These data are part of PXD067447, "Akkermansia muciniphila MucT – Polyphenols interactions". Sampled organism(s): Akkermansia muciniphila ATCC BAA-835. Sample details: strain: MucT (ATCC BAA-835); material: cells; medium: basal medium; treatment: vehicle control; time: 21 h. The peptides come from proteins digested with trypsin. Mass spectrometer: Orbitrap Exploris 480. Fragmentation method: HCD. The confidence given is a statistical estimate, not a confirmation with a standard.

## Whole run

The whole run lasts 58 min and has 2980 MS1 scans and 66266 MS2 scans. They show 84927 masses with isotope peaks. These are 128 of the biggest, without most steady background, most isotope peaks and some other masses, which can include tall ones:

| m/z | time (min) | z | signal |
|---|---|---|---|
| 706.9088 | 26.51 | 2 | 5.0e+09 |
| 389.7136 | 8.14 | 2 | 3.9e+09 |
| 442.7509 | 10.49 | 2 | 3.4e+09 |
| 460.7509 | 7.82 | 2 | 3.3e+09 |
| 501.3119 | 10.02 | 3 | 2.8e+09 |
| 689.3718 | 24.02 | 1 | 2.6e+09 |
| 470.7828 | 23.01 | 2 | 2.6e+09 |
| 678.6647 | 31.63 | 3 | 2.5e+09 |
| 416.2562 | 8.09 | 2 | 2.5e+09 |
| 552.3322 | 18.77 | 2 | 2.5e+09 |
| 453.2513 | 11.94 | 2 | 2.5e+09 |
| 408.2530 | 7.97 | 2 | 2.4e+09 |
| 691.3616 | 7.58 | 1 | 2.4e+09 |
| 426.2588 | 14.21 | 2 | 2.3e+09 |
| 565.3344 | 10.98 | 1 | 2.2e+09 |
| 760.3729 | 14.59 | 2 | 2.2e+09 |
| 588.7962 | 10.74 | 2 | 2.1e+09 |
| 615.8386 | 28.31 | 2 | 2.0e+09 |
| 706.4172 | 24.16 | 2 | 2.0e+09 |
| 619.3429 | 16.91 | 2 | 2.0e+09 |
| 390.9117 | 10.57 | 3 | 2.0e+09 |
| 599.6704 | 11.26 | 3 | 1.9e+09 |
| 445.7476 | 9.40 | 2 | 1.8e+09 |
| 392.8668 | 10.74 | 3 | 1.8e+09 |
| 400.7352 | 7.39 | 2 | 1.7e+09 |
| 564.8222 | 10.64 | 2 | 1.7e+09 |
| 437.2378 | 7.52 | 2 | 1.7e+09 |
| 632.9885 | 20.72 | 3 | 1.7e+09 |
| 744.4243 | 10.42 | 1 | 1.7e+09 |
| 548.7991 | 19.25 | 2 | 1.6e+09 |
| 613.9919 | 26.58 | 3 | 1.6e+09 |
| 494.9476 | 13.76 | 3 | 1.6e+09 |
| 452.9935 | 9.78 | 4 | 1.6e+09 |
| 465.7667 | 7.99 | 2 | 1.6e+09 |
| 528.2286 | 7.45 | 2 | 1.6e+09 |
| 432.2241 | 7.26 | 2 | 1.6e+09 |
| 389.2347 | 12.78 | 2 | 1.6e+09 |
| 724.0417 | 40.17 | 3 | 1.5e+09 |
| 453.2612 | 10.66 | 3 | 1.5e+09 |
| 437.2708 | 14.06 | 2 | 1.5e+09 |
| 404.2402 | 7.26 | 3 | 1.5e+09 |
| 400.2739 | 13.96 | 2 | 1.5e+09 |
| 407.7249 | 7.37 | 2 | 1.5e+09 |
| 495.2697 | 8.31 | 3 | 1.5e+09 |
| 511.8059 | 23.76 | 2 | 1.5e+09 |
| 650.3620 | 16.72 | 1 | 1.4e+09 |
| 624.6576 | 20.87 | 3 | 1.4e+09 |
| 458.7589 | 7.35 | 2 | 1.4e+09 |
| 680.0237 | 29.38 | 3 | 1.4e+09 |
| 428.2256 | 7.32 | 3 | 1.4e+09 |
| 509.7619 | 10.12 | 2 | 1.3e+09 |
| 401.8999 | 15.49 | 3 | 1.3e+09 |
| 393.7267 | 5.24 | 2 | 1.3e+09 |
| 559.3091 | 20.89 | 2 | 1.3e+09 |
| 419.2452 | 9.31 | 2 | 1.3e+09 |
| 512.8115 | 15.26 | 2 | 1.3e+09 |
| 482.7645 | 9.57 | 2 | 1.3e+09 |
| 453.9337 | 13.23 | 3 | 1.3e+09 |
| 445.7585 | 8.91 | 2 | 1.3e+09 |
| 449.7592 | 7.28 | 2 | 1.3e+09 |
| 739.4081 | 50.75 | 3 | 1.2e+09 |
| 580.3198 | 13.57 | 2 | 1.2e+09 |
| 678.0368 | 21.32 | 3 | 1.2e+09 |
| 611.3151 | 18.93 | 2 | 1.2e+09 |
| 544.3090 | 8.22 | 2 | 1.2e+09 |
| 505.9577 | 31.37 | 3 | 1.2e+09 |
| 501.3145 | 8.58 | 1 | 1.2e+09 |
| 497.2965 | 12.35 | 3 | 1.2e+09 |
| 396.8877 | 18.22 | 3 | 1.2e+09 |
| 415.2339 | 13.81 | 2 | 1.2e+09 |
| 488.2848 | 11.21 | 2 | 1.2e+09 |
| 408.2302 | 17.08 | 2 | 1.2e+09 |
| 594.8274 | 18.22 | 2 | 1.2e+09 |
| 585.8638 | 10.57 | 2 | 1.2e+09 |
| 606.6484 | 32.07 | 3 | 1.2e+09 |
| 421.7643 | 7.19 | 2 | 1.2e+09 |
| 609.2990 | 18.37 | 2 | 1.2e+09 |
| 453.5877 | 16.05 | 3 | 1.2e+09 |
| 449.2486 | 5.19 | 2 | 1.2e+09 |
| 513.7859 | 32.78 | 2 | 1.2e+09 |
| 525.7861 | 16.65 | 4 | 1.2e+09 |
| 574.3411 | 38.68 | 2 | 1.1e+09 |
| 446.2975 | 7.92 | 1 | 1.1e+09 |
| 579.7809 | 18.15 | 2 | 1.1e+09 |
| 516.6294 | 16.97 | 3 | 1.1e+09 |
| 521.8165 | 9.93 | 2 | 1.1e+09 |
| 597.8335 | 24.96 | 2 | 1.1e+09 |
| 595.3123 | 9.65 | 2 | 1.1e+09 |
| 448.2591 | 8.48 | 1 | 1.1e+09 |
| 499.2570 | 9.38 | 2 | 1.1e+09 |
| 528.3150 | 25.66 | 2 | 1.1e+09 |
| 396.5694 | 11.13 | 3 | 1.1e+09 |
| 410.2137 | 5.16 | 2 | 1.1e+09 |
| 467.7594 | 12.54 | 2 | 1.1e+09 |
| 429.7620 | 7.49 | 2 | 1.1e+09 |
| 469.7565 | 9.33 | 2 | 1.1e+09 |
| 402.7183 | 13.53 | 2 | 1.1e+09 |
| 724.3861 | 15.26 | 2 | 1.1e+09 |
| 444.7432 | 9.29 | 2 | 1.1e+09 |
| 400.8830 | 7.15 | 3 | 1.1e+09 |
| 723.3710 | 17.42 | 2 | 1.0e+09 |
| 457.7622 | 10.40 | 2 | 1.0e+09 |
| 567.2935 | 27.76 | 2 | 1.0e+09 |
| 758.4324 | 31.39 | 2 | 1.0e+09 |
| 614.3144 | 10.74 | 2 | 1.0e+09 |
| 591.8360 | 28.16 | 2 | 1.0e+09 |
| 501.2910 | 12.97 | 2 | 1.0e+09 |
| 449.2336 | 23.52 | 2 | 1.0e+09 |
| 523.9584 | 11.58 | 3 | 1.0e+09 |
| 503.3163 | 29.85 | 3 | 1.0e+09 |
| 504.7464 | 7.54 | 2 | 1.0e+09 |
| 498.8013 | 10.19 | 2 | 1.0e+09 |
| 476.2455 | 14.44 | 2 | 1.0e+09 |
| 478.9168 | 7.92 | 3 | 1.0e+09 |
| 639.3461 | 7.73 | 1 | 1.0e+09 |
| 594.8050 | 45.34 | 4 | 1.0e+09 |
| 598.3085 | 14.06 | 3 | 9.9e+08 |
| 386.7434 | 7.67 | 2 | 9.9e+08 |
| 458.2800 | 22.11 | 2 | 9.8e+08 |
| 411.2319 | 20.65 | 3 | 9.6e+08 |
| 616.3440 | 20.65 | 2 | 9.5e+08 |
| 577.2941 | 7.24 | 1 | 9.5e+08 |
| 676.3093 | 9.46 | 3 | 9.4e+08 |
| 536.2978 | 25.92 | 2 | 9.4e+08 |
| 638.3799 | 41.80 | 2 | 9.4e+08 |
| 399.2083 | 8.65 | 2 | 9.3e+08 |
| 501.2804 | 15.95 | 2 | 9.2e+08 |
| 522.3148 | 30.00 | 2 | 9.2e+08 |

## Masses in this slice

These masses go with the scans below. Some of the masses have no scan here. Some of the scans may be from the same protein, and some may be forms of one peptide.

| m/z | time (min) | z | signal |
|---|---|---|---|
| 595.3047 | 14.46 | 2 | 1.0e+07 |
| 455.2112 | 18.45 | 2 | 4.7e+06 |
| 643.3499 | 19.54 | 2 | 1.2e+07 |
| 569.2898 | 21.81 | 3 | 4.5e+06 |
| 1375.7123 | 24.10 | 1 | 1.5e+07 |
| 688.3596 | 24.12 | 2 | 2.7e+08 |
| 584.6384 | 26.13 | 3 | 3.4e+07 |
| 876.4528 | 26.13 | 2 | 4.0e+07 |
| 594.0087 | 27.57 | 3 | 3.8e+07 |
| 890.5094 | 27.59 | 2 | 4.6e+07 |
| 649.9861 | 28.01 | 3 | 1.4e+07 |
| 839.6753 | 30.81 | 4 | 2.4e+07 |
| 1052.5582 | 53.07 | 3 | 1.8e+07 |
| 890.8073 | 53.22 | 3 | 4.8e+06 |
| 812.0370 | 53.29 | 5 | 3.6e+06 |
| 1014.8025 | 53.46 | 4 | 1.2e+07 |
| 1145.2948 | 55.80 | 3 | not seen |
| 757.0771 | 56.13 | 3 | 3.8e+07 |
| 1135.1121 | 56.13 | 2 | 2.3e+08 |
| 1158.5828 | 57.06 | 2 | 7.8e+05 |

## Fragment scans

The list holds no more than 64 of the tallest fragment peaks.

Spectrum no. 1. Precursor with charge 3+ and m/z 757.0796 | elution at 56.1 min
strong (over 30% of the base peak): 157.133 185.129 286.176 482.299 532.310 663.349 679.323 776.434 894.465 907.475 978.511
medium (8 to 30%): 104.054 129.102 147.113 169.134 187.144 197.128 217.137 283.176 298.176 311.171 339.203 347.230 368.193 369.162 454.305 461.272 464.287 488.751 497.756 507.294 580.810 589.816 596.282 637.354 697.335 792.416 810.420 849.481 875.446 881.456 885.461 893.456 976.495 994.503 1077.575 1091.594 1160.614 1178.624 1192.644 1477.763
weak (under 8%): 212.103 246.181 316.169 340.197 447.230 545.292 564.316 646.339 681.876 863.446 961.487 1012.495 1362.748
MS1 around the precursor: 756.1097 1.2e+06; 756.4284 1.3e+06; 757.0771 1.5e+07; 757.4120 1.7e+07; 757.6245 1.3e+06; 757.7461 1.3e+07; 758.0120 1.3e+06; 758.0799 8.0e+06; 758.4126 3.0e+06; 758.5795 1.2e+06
First choice: AITPVPGGVGPMTIAMLMANTVK
Estimated probability: 0.99
Protein: Bifunctional protein FolD (folD, B2UM17)
Fragment assignments: 978.511 is y9, 663.349 is y6, 776.434 is y7, 907.475 is y8, 894.465 is y18++, 185.129 is b2, 532.310 is y5, 286.176 is b3, 157.133 is a2, 482.299 is b5, 169.134 is int. PV-CO, 461.272 is y4, 1178.624 is b13, 1091.594 is y10, 197.128 is int. PV, 298.176 is int. TPV, 104.054 is imm M, 1160.614 is b13-H2O, 1077.575 is b12, 311.171 is int. VPGG, 849.481 is b10, 1192.644 is y11, 368.193 is int. PGGVG, 147.113 is y1, 454.305 is a5, 885.461 is y18-H2O++, 1477.763 is y14, 347.230 is y3, 507.294 is int. PVPGGV, 464.287 is b5-H2O, 129.102 is y1-H2O, 246.181 is y2, 961.487 is y9-NH3, 1362.748 is b15, 316.169 is int. IAM, 212.103 is int. PGG

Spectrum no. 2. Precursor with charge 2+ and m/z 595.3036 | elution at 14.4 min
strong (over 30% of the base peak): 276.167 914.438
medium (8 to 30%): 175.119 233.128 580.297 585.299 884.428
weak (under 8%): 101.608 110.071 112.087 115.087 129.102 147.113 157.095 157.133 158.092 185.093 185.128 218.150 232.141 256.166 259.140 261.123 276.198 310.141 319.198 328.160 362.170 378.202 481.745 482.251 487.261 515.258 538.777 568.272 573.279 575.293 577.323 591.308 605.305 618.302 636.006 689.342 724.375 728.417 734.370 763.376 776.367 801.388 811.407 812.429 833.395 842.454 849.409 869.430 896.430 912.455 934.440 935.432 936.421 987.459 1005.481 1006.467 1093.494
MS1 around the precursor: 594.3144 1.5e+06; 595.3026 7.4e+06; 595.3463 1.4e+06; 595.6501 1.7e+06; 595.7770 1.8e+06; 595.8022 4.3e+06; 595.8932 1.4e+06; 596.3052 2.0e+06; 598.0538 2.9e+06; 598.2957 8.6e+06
First choice: AIATGSAMPGASR
Estimated probability: 0.90
Protein: Beta-phosphoglucomutase family hydrolase (Amuc_1649, B2UM24)
Fragment assignments: 175.119 is y1, 487.261 is y5, 833.395 is y9, 157.133 is a2, 1005.481 is y11, 185.128 is b2, 934.440 is y10, 689.342 is y7, 618.302 is y6, 776.367 is y8, 112.087 is imm R-NH3, 158.092 is y1-NH3, 256.166 is b3, 987.459 is y11-H2O

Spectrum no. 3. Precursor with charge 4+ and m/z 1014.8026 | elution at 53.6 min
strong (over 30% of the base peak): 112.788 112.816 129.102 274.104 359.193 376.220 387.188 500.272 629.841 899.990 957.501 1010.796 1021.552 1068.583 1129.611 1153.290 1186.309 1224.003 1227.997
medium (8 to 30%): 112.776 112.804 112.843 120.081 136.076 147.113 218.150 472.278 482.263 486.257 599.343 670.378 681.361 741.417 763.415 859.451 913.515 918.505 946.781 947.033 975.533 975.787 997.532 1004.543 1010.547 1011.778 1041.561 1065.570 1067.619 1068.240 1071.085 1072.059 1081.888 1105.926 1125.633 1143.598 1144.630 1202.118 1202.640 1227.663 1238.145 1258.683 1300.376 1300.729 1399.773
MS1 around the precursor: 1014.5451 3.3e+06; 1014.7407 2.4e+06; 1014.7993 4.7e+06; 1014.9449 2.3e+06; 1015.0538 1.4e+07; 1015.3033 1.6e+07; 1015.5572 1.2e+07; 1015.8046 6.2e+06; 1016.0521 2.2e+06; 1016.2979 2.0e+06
First choice: SADIIVAAIGRPAFVTADFVKDGAVVVDVGINRVEDASAK
Estimated probability: 0.90
Protein: Bifunctional protein FolD (folD, B2UM17)
Fragment assignments: 387.188 is b4, 274.104 is b3, 1186.309 is y35+++, 1153.290 is y34+++, 376.220 is y4, 500.272 is b5, 629.841 is y12++, 1068.583 is y31+++ M+1, 1227.997 is b36+++ M+1, 1021.552 is y20++, 957.501 is y19++, 129.102 is y1-H2O, 1129.611 is b22++, 359.193 is y4-NH3, 1224.003 is y36+++, 1010.796 is p-NH3++++ M+1, 899.990 is y18++, 1067.619 is b11, 1010.547 is p-NH3++++, 1105.926 is y32+++, 1071.085 is y21++, 599.343 is b6, 741.417 is b8, 147.113 is y1, 1227.663 is b36+++, 1068.240 is y31+++, 1399.773 is b28++, 472.278 is a5, 670.378 is b7, 1144.630 is y22++, 763.415 is y22+++, 120.081 is imm F, 218.150 is y2, 681.361 is y20+++, 1258.683 is y12, 1202.118 is y23++, 482.263 is b5-H2O

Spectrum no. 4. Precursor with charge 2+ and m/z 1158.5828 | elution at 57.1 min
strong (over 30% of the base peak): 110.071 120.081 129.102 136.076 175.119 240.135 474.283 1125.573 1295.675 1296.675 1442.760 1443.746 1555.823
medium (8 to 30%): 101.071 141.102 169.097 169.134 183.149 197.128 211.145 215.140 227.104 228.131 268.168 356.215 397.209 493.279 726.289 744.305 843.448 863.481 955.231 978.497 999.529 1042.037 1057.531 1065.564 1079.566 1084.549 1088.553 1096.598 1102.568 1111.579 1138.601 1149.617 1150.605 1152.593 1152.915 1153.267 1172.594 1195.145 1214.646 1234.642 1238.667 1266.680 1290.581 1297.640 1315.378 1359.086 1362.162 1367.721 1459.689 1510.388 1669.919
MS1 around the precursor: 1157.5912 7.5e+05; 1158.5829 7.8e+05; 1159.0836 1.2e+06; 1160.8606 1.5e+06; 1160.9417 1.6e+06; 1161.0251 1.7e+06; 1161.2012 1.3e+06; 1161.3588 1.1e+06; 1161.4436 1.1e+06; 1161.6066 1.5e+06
First choice: MNNNSSILFGLFDEFLWIR
Estimated probability: 0.99
Protein: Sulfate transporter/antisigma-factor antagonist STAS (Amuc_1122, B2UR63)
Fragment assignments: 1296.675 is y10 M+1, 1295.675 is y10, 1442.760 is y11, 1555.823 is y12, 120.081 is imm F, 175.119 is y1, 1125.573 is y8, 474.283 is y3, 978.497 is y7, 863.481 is y6, 1084.549 is y18-NH3++, 1238.667 is y9, 744.305 is b7-NH3

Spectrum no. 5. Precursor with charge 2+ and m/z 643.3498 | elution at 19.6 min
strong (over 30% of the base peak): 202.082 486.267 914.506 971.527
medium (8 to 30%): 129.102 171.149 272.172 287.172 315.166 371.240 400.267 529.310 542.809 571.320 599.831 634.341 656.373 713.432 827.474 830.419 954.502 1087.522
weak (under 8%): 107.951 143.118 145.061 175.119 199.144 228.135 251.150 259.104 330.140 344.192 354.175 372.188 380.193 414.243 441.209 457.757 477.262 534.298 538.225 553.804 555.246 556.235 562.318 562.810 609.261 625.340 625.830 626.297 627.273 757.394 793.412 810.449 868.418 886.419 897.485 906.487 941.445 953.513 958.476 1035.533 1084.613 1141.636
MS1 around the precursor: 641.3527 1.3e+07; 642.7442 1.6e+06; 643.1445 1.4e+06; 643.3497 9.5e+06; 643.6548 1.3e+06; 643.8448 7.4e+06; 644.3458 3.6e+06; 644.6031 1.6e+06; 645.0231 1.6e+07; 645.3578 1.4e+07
First choice: SGGYRLSRHPR
Estimated probability: 0.99
Protein: HTH-type transcriptional regulator CymR (cymR, A0A6N2SM24)
Fragment assignments: 202.082 is b3, 272.172 is y2, 571.320 is y9++, 542.809 is y8++, 599.831 is y10++, 175.119 is y1, 145.061 is b2, 1084.613 is y8, 1141.636 is y9, 562.318 is y9-H2O++, 562.810 is y9-NH3++, 534.298 is y8-NH3++

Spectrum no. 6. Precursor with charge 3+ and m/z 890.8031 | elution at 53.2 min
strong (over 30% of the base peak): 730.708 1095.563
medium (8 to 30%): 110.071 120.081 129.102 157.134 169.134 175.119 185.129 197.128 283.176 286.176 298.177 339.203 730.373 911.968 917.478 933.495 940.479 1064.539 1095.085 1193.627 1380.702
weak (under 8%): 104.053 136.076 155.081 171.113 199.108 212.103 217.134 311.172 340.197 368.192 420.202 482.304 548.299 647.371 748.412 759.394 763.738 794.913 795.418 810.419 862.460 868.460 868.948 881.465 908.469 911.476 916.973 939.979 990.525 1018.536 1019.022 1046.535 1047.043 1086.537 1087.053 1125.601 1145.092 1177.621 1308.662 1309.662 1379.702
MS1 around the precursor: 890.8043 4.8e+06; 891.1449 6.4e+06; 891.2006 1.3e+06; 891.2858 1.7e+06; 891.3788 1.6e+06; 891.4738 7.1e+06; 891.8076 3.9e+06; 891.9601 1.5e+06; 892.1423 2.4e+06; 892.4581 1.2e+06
Against scan 1, the neutral mass is about 401.17 Da heavier. Recurring here: scan 1's b2, b3 and b5. Moved by the same mass: scan 1's y3 to 748.412 (y6 here), y4 to 862.460 (y7 here), y5 to 933.495 (y8 here), y6 to 1064.539 (y9 here), y7 to 1177.621 (y10 here).
First choice: AITPVPGGVGPMTIAMLMANTVKAC[Propionamide]R
Estimated probability: 0.75
Could also be: anything else, 0.25
Protein: Bifunctional protein FolD (folD, B2UM17), if the peptide is right
Fragment assignments: 185.129 is b2, 157.134 is a2, 286.176 is b3, 1064.539 is y9, 933.495 is y8, 298.177 is int. TPV, 1380.702 is y12 M+1, 175.119 is y1, 939.979 is y17++, 311.172 is int. VPGG, 862.460 is y7, 1379.702 is y12, 1047.043 is y20++ M+1, 911.476 is y16++, 1177.621 is y10, 1309.662 is y11 M+1, 420.202 is y3, 548.299 is y4, 212.103 is int. PGG, 104.053 is imm M, 482.304 is b5, 1308.662 is y11, 1086.537 is y21-NH3++, 368.192 is int. PGGVG, 1046.535 is y20++, 748.412 is y6, 647.371 is y5

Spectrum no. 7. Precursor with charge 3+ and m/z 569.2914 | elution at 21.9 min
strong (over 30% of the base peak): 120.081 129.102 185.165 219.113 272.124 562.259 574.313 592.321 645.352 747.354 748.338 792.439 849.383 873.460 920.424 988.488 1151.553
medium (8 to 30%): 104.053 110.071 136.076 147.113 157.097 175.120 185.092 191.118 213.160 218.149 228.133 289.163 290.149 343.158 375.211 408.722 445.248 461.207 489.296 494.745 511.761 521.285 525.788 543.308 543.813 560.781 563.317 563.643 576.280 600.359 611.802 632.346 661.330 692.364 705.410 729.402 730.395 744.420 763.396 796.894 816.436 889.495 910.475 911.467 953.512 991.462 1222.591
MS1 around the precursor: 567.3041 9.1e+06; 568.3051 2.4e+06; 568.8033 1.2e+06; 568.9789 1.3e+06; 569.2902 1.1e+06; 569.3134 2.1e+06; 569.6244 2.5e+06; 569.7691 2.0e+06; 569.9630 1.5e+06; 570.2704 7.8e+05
First choice: IVGDVAYDEVAPKC[Propionamide]R
Estimated probability: 0.75
Could also be: anything else, 0.25
Protein: Bifunctional protein FolD (folD, B2UM17), if the peptide is right
Fragment assignments: 185.165 is a2, 574.313 is y4, 645.352 is y5, 988.488 is y8, 272.124 is int. VGD, 1151.553 is y9, 747.354 is y13++, 873.460 is y7, 744.420 is y6, 213.160 is b2, 611.802 is y10++, 1222.591 is y10, 175.120 is y1, 796.894 is y14++, 576.280 is y9++, 136.076 is imm Y, 661.330 is y11++, 494.745 is y8++

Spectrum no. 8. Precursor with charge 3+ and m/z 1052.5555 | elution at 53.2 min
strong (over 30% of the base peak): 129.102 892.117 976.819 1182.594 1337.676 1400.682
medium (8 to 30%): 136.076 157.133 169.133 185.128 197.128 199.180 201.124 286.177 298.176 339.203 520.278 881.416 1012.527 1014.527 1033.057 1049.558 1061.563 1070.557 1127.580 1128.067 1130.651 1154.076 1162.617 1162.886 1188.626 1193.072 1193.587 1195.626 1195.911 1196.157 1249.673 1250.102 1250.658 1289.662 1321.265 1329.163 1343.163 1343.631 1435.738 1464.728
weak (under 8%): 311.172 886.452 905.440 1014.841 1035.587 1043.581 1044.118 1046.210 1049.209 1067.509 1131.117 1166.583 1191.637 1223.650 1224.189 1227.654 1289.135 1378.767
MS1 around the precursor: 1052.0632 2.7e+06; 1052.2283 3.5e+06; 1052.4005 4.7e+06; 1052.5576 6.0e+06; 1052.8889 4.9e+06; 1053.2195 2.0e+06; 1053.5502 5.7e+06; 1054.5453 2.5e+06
First choice: unidentified

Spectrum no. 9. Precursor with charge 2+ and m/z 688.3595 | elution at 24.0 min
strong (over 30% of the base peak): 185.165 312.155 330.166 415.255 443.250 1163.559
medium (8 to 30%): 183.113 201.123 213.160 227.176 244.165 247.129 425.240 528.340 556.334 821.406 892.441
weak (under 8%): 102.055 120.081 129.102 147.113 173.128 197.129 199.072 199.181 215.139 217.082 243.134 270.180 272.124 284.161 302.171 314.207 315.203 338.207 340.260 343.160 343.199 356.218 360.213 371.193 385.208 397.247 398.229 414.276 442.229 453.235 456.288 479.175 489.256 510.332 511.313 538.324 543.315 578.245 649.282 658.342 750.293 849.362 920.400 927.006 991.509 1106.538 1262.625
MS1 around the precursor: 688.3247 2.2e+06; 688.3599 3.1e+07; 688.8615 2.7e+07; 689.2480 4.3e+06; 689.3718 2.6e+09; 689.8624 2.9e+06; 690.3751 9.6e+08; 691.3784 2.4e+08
First choice: IVGDVAYDEVAPK
Estimated probability: 0.99
Protein: Bifunctional protein FolD (folD, B2UM17)
Fragment assignments: 185.165 is a2, 1163.559 is y11, 892.441 is y8, 213.160 is b2, 821.406 is y7, 244.165 is y2, 315.203 is y3, 272.124 is int. VGD, 385.208 is b4, 991.509 is y9, 1262.625 is y12, 658.342 is y6, 102.055 is imm E, 397.247 is y4-NH3, 543.315 is y5, 1106.538 is y10, 129.102 is y1-H2O, 414.276 is y4, 371.193 is int. VGDV, 343.160 is int. GDVA, 270.180 is b3, 479.175 is int. AYDE, 147.113 is y1

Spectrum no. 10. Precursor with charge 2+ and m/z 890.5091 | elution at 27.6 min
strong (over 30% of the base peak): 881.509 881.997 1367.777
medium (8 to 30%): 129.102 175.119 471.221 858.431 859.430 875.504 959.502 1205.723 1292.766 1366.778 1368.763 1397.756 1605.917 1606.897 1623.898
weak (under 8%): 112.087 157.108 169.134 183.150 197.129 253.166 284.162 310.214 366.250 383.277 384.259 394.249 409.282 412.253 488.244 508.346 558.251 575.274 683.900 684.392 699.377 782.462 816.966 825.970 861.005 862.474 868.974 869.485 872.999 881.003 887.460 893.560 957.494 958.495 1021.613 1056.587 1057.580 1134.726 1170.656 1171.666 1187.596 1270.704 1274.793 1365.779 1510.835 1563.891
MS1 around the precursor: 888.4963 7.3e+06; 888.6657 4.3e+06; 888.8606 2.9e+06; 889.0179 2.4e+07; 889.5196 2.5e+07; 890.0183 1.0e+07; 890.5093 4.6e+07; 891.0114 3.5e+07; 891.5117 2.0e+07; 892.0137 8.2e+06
First choice: RLLPIGGSVQIASPSER
Estimated probability: 0.99
Protein: Sulfate transporter/antisigma-factor antagonist STAS (Amuc_1122, B2UR63)
Fragment assignments: 881.997 is p-NH3++, 881.509 is p-H2O++, 175.119 is y1, 1292.766 is b13, 471.221 is y4-NH3, 1397.756 is y14, 1605.917 is b16, 1205.723 is b12, 1606.897 is y16-NH3, 1623.898 is y16, 383.277 is b3, 1021.613 is b10, 1187.596 is y12, 558.251 is y5-NH3, 699.377 is y14++, 157.108 is y1-H2O, 1510.835 is y15, 488.244 is y4, 575.274 is y5, 887.460 is y8, 366.250 is b3-NH3, 893.560 is b9, 112.087 is imm R-NH3, 253.166 is b2-NH3
Likely interfering peptide: KSPVPVLVVPVTREEQ/2 at m/z 889.02, with 412.253 is b4, 858.431 is y7, 957.494 is y8, 1365.779 is y12

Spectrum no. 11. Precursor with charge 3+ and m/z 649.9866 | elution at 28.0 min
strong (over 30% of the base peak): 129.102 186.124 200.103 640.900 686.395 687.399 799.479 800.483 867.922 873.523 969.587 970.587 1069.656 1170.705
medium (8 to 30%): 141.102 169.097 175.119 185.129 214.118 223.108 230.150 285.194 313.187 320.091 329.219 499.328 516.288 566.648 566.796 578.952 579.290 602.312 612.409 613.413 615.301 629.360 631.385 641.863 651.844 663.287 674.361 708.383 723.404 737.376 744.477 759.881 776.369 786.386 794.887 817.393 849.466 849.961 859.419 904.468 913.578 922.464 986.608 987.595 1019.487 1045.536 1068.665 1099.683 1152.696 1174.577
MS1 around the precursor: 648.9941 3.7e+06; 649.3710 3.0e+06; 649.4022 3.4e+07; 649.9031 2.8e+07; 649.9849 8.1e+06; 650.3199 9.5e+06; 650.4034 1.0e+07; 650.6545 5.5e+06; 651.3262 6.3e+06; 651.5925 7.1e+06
First choice: NVTDCLKEELERQKDQ
Estimated probability: 0.99
Protein: Sulfate transporter/antisigma-factor antagonist STAS (Amuc_1122, B2UR63)
Fragment assignments: 186.124 is a2, 867.922 is y14++, 214.118 is b2, 817.393 is y13++, 759.881 is y12++, 1174.577 is y9, 859.419 is y14-NH3++, 579.290 is y14+++ M+1, 651.844 is y10++, 578.952 is y14+++, 320.091 is int. TDC, 708.383 is y11++, 786.386 is y6-NH3, 1045.536 is y8, 674.361 is y5
Likely interfering peptide: KTVGIIGLGNIGR/2 at m/z 649.40, with 175.119 is y1, 230.150 is b2, 329.219 is b3, 499.328 is b5, 516.288 is y5, 612.409 is b6, 686.395 is y7, 799.479 is y8, 969.587 is y10

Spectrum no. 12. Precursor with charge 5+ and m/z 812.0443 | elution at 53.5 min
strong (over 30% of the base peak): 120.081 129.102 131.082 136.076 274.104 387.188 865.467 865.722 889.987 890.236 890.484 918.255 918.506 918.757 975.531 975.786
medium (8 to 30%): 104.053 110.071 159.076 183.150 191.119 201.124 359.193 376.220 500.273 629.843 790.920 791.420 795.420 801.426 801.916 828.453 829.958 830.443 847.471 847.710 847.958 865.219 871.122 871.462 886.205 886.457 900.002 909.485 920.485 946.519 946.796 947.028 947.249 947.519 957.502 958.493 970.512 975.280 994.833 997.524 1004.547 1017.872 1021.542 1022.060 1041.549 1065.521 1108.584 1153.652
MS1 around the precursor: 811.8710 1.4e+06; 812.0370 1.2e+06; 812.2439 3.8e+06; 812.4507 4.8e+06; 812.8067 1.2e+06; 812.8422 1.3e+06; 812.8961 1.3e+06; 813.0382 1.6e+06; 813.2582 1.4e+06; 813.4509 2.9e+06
The same neutral mass as scan 3, in a different charge state and at about the same time. Shared peaks include scan 3's b3, b4, b5, y4, y12++, y19++ and y20++.
First choice: SADIIVAAIGRPAFVTADFVKDGAVVVDVGINRVEDASAK
Estimated probability: 0.90
Protein: Bifunctional protein FolD (folD, B2UM17)
Fragment assignments: 274.104 is b3, 129.102 is y1-H2O, 120.081 is imm F, 131.082 is a2, 387.188 is b4, 957.502 is y19++, 159.076 is b2, 359.193 is y4-NH3, 376.220 is y4, 629.843 is y12++, 1021.542 is y20++, 500.273 is b5, 201.124 is y2-NH3

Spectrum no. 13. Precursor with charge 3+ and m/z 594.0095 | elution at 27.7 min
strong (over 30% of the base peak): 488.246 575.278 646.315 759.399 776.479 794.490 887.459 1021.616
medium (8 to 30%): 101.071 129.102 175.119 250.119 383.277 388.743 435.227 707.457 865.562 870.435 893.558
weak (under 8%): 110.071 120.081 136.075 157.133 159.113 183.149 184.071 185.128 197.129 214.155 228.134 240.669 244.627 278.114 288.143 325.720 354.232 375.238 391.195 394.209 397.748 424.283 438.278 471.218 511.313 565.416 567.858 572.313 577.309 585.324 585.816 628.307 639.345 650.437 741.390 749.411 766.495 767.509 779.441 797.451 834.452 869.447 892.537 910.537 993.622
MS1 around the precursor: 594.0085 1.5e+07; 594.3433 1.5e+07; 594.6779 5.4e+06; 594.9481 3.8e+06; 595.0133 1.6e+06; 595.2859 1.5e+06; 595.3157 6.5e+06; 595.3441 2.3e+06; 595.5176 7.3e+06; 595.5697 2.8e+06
Same neutral mass as scan 10, at another charge and at about the same time. The peaks in common include that scan's b3, b9, b10, y1, y4, y5 and y8.
First choice: RLLPIGGSVQIASPSER
Estimated probability: 0.99
Protein: Sulfate transporter/antisigma-factor antagonist STAS (Amuc_1122, B2UR63)
Fragment assignments: 646.315 is y6, 759.399 is y7, 575.278 is y5, 794.490 is b8, 1021.616 is b10, 887.459 is y8, 776.479 is b8-H2O, 488.246 is y4, 893.558 is b9, 383.277 is b3, 865.562 is a9, 870.435 is y8-NH3, 707.457 is b7, 388.743 is b8-H2O++, 101.071 is imm Q, 435.227 is y8-H2O++, 175.119 is y1, 766.495 is a8, 650.437 is b6, 391.195 is y3, 228.134 is int. VQ, 438.278 is b9-H2O++, 993.622 is a10, 471.218 is y4-NH3, 244.627 is y4++, 325.720 is b6++, 511.313 is b10++, 397.748 is b8++, 628.307 is y6-H2O, 869.447 is y8-H2O, 567.858 is b11++, 240.669 is b4++, 157.133 is int. IA-CO, 354.232 is b7++, 185.128 is int. IA, 288.143 is y5++, 741.390 is y7-H2O

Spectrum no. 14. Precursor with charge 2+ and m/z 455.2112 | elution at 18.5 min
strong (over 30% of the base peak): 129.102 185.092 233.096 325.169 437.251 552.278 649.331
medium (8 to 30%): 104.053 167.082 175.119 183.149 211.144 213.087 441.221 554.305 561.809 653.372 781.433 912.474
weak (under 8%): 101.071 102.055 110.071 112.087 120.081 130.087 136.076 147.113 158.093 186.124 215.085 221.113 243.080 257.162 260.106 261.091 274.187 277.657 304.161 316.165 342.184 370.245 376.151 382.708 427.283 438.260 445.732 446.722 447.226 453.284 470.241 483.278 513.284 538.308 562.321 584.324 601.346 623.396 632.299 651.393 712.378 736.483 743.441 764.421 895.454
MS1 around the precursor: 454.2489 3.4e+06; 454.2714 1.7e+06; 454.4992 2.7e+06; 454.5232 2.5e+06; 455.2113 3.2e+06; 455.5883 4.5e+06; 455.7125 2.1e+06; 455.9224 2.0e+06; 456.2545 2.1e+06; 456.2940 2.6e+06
First choice: EMPDYVR
Estimated probability: 0.99
Protein: Beta-glucanase (Amuc_0698, B2UQ00)
Fragment assignments: 649.331 is y5, 325.169 is y5++, 552.278 is y4, 437.251 is y3, 185.092 is int. PD-CO, 233.096 is a2, 175.119 is y1, 213.087 is int. PD, 104.053 is imm M, 376.151 is int. PDY, 632.299 is y5-NH3, 274.187 is y2, 102.055 is a1, 136.076 is imm Y, 261.091 is b2, 316.165 is y5-H2O++, 158.093 is y1-NH3, 243.080 is b2-H2O, 257.162 is y2-NH3, 112.087 is imm R-NH3
Likely interfering peptide: GGKPLMQVLHER/3 at m/z 455.59, with 304.161 is y2, 441.221 is y3, 453.284 is b5, 554.305 is y4, 584.324 is b6, 653.372 is y5, 712.378 is b7, 781.433 is y6, 912.474 is y7

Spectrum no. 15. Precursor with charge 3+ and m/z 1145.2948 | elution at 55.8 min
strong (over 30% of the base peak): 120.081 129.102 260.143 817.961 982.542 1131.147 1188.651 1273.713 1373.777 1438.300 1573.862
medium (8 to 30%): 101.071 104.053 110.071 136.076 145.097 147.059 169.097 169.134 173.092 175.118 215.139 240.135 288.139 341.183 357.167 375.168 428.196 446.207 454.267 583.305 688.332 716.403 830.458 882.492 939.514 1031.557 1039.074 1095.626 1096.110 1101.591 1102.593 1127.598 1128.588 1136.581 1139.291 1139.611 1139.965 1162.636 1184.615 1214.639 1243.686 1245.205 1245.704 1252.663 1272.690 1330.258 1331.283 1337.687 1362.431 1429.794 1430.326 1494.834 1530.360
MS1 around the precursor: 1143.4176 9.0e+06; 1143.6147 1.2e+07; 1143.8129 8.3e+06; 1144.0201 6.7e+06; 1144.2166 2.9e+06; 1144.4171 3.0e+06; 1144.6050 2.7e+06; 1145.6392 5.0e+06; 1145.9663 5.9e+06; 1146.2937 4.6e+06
First choice: C[Propionamide]LSALESLGLDALLSIEPPTAPWRGKVEQIR
Estimated probability: 0.75
Could also be: anything else, 0.25
Protein: Sulfate transporter/antisigma-factor antagonist STAS (Amuc_1122, B2UR63), if the peptide is right
Fragment assignments: 1273.713 is y23++, 817.961 is y14++, 1131.147 is y20++, 1373.777 is y25++, 260.143 is a2, 1438.300 is y26++, 1188.651 is y21++, 982.542 is y17++, 1573.862 is b29++, 288.139 is b2, 1245.704 is y22++ M+1, 1494.834 is y27++, 1330.258 is y24++, 1039.074 is y18++, 428.196 is b4-H2O, 375.168 is b3, 173.092 is int. TA, 1139.611 is p-NH3+++, 1095.626 is y19++, 446.207 is b4, 1245.205 is y22++, 175.118 is y1, 882.492 is y15++, 147.059 is a1, 145.097 is int. TA-CO, 1429.794 is y26-NH3++, 169.097 is int. AP, 1530.360 is y28++, 688.332 is b6, 1139.291 is p-H2O+++, 101.071 is imm Q

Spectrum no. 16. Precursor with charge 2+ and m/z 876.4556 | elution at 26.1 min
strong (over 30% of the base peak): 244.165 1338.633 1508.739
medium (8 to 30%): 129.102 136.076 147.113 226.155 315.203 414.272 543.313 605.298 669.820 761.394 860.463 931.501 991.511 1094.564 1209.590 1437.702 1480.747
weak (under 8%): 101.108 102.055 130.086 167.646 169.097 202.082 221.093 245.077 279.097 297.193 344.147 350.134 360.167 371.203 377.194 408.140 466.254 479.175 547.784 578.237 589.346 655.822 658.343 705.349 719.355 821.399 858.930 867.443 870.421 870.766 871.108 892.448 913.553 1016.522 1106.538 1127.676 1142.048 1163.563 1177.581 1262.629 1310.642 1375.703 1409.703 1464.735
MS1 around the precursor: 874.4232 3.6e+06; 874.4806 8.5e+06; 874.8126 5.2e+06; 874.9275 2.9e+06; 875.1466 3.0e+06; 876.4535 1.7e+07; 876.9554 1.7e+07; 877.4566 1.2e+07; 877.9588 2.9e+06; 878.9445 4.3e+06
Against scan 9, the neutral mass is about 376.19 Da heavier. The peaks in common include scan 9's y5, y6, y7, y8, y9, y10, y11 and y12. Shifted by that mass: that scan's b2 to 589.346 (b5 here), b4 to 761.394 (b7 here).
First choice: GYRIVGDVAYDEVAPK
Estimated probability: 0.99
Protein: Bifunctional protein FolD (folD, B2UM17)
Fragment assignments: 244.165 is y2, 1508.739 is b14, 1338.633 is b12, 315.203 is y3, 761.394 is b7, 1209.590 is b11, 1437.702 is b13, 1480.747 is a14, 931.501 is b9, 226.155 is y2-H2O, 129.102 is y1-H2O, 147.113 is y1, 669.820 is b12++, 605.298 is b11++, 543.313 is y5, 136.076 is imm Y, 860.463 is b8, 1094.564 is b10, 991.511 is y9, 414.272 is y4, 1409.703 is a13, 1163.563 is y11, 867.443 is p-H2O++, 589.346 is b5, 245.077 is int. DE, 377.194 is b3, 466.254 is b9++, 408.140 is int. YDE, 360.167 is b3-NH3, 279.097 is int. YD, 350.134 is int. AYD, 892.448 is y8, 102.055 is imm E, 547.784 is b10++, 130.086 is y1-NH3, 658.343 is y6, 169.097 is int. AP, 1375.703 is y13, 821.399 is y7, 719.355 is b13++, 1310.642 is a12, 1262.629 is y12, 101.108 is imm K, 344.147 is int. DEV, 1106.538 is y10, 479.175 is int. AYDE, 221.093 is b2, 297.193 is y3-H2O

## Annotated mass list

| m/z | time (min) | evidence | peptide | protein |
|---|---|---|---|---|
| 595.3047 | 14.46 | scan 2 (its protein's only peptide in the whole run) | AIATGSAMPGASR | Beta-phosphoglucomutase family hydrolase (B2UM24) (rests on one peptide) |
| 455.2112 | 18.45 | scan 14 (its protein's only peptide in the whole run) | EMPDYVR | Beta-glucanase (B2UQ00) (rests on one peptide) |
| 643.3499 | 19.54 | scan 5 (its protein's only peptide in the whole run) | SGGYRLSRHPR | cymR (rests on one peptide) |
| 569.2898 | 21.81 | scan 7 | IVGDVAYDEVAPKC[Propionamide]R (uncertain) | folD, if the peptide is right |
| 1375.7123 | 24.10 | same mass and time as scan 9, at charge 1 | IVGDVAYDEVAPK | folD |
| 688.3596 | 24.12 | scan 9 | IVGDVAYDEVAPK | folD |
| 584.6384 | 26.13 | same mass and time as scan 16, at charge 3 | GYRIVGDVAYDEVAPK | folD |
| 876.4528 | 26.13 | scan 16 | GYRIVGDVAYDEVAPK | folD |
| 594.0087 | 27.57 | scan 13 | RLLPIGGSVQIASPSER | Sulfate transporter/antisigma-factor antagonist STAS (B2UR63) |
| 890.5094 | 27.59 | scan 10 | RLLPIGGSVQIASPSER | Sulfate transporter/antisigma-factor antagonist STAS (B2UR63) |
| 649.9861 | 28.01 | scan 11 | NVTDCLKEELERQKDQ | Sulfate transporter/antisigma-factor antagonist STAS (B2UR63) |
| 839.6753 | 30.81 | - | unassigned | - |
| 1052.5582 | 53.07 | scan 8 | unassigned | - |
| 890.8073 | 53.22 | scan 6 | AITPVPGGVGPMTIAMLMANTVKAC[Propionamide]R (uncertain) | folD, if the peptide is right |
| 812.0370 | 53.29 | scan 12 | SADIIVAAIGRPAFVTADFVKDGAVVVDVGINRVEDASAK | folD |
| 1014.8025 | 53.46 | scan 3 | SADIIVAAIGRPAFVTADFVKDGAVVVDVGINRVEDASAK | folD |
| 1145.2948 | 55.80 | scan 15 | C[Propionamide]LSALESLGLDALLSIEPPTAPWRGKVEQIR (uncertain) | Sulfate transporter/antisigma-factor antagonist STAS (B2UR63), if the peptide is right |
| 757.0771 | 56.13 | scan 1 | AITPVPGGVGPMTIAMLMANTVK | folD |
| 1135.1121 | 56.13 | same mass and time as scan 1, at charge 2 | AITPVPGGVGPMTIAMLMANTVK | folD |
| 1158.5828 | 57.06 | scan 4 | MNNNSSILFGLFDEFLWIR | Sulfate transporter/antisigma-factor antagonist STAS (B2UR63) |

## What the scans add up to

- Scans 1, 3, 9, 12 and 16: 4 peptides of Bifunctional protein FolD (folD, B2UM17). These scans cover residues 202-241, 243-258 and 261-283 of its 291 residues. Scans 6 and 7 may belong here too.
- Scans 4, 10, 11 and 13: 3 peptides of Sulfate transporter/antisigma-factor antagonist STAS (Amuc_1122, B2UR63). These scans cover residues 1-19, 71-87 and 160-175 of its 175 residues. Scan 15 may belong here too.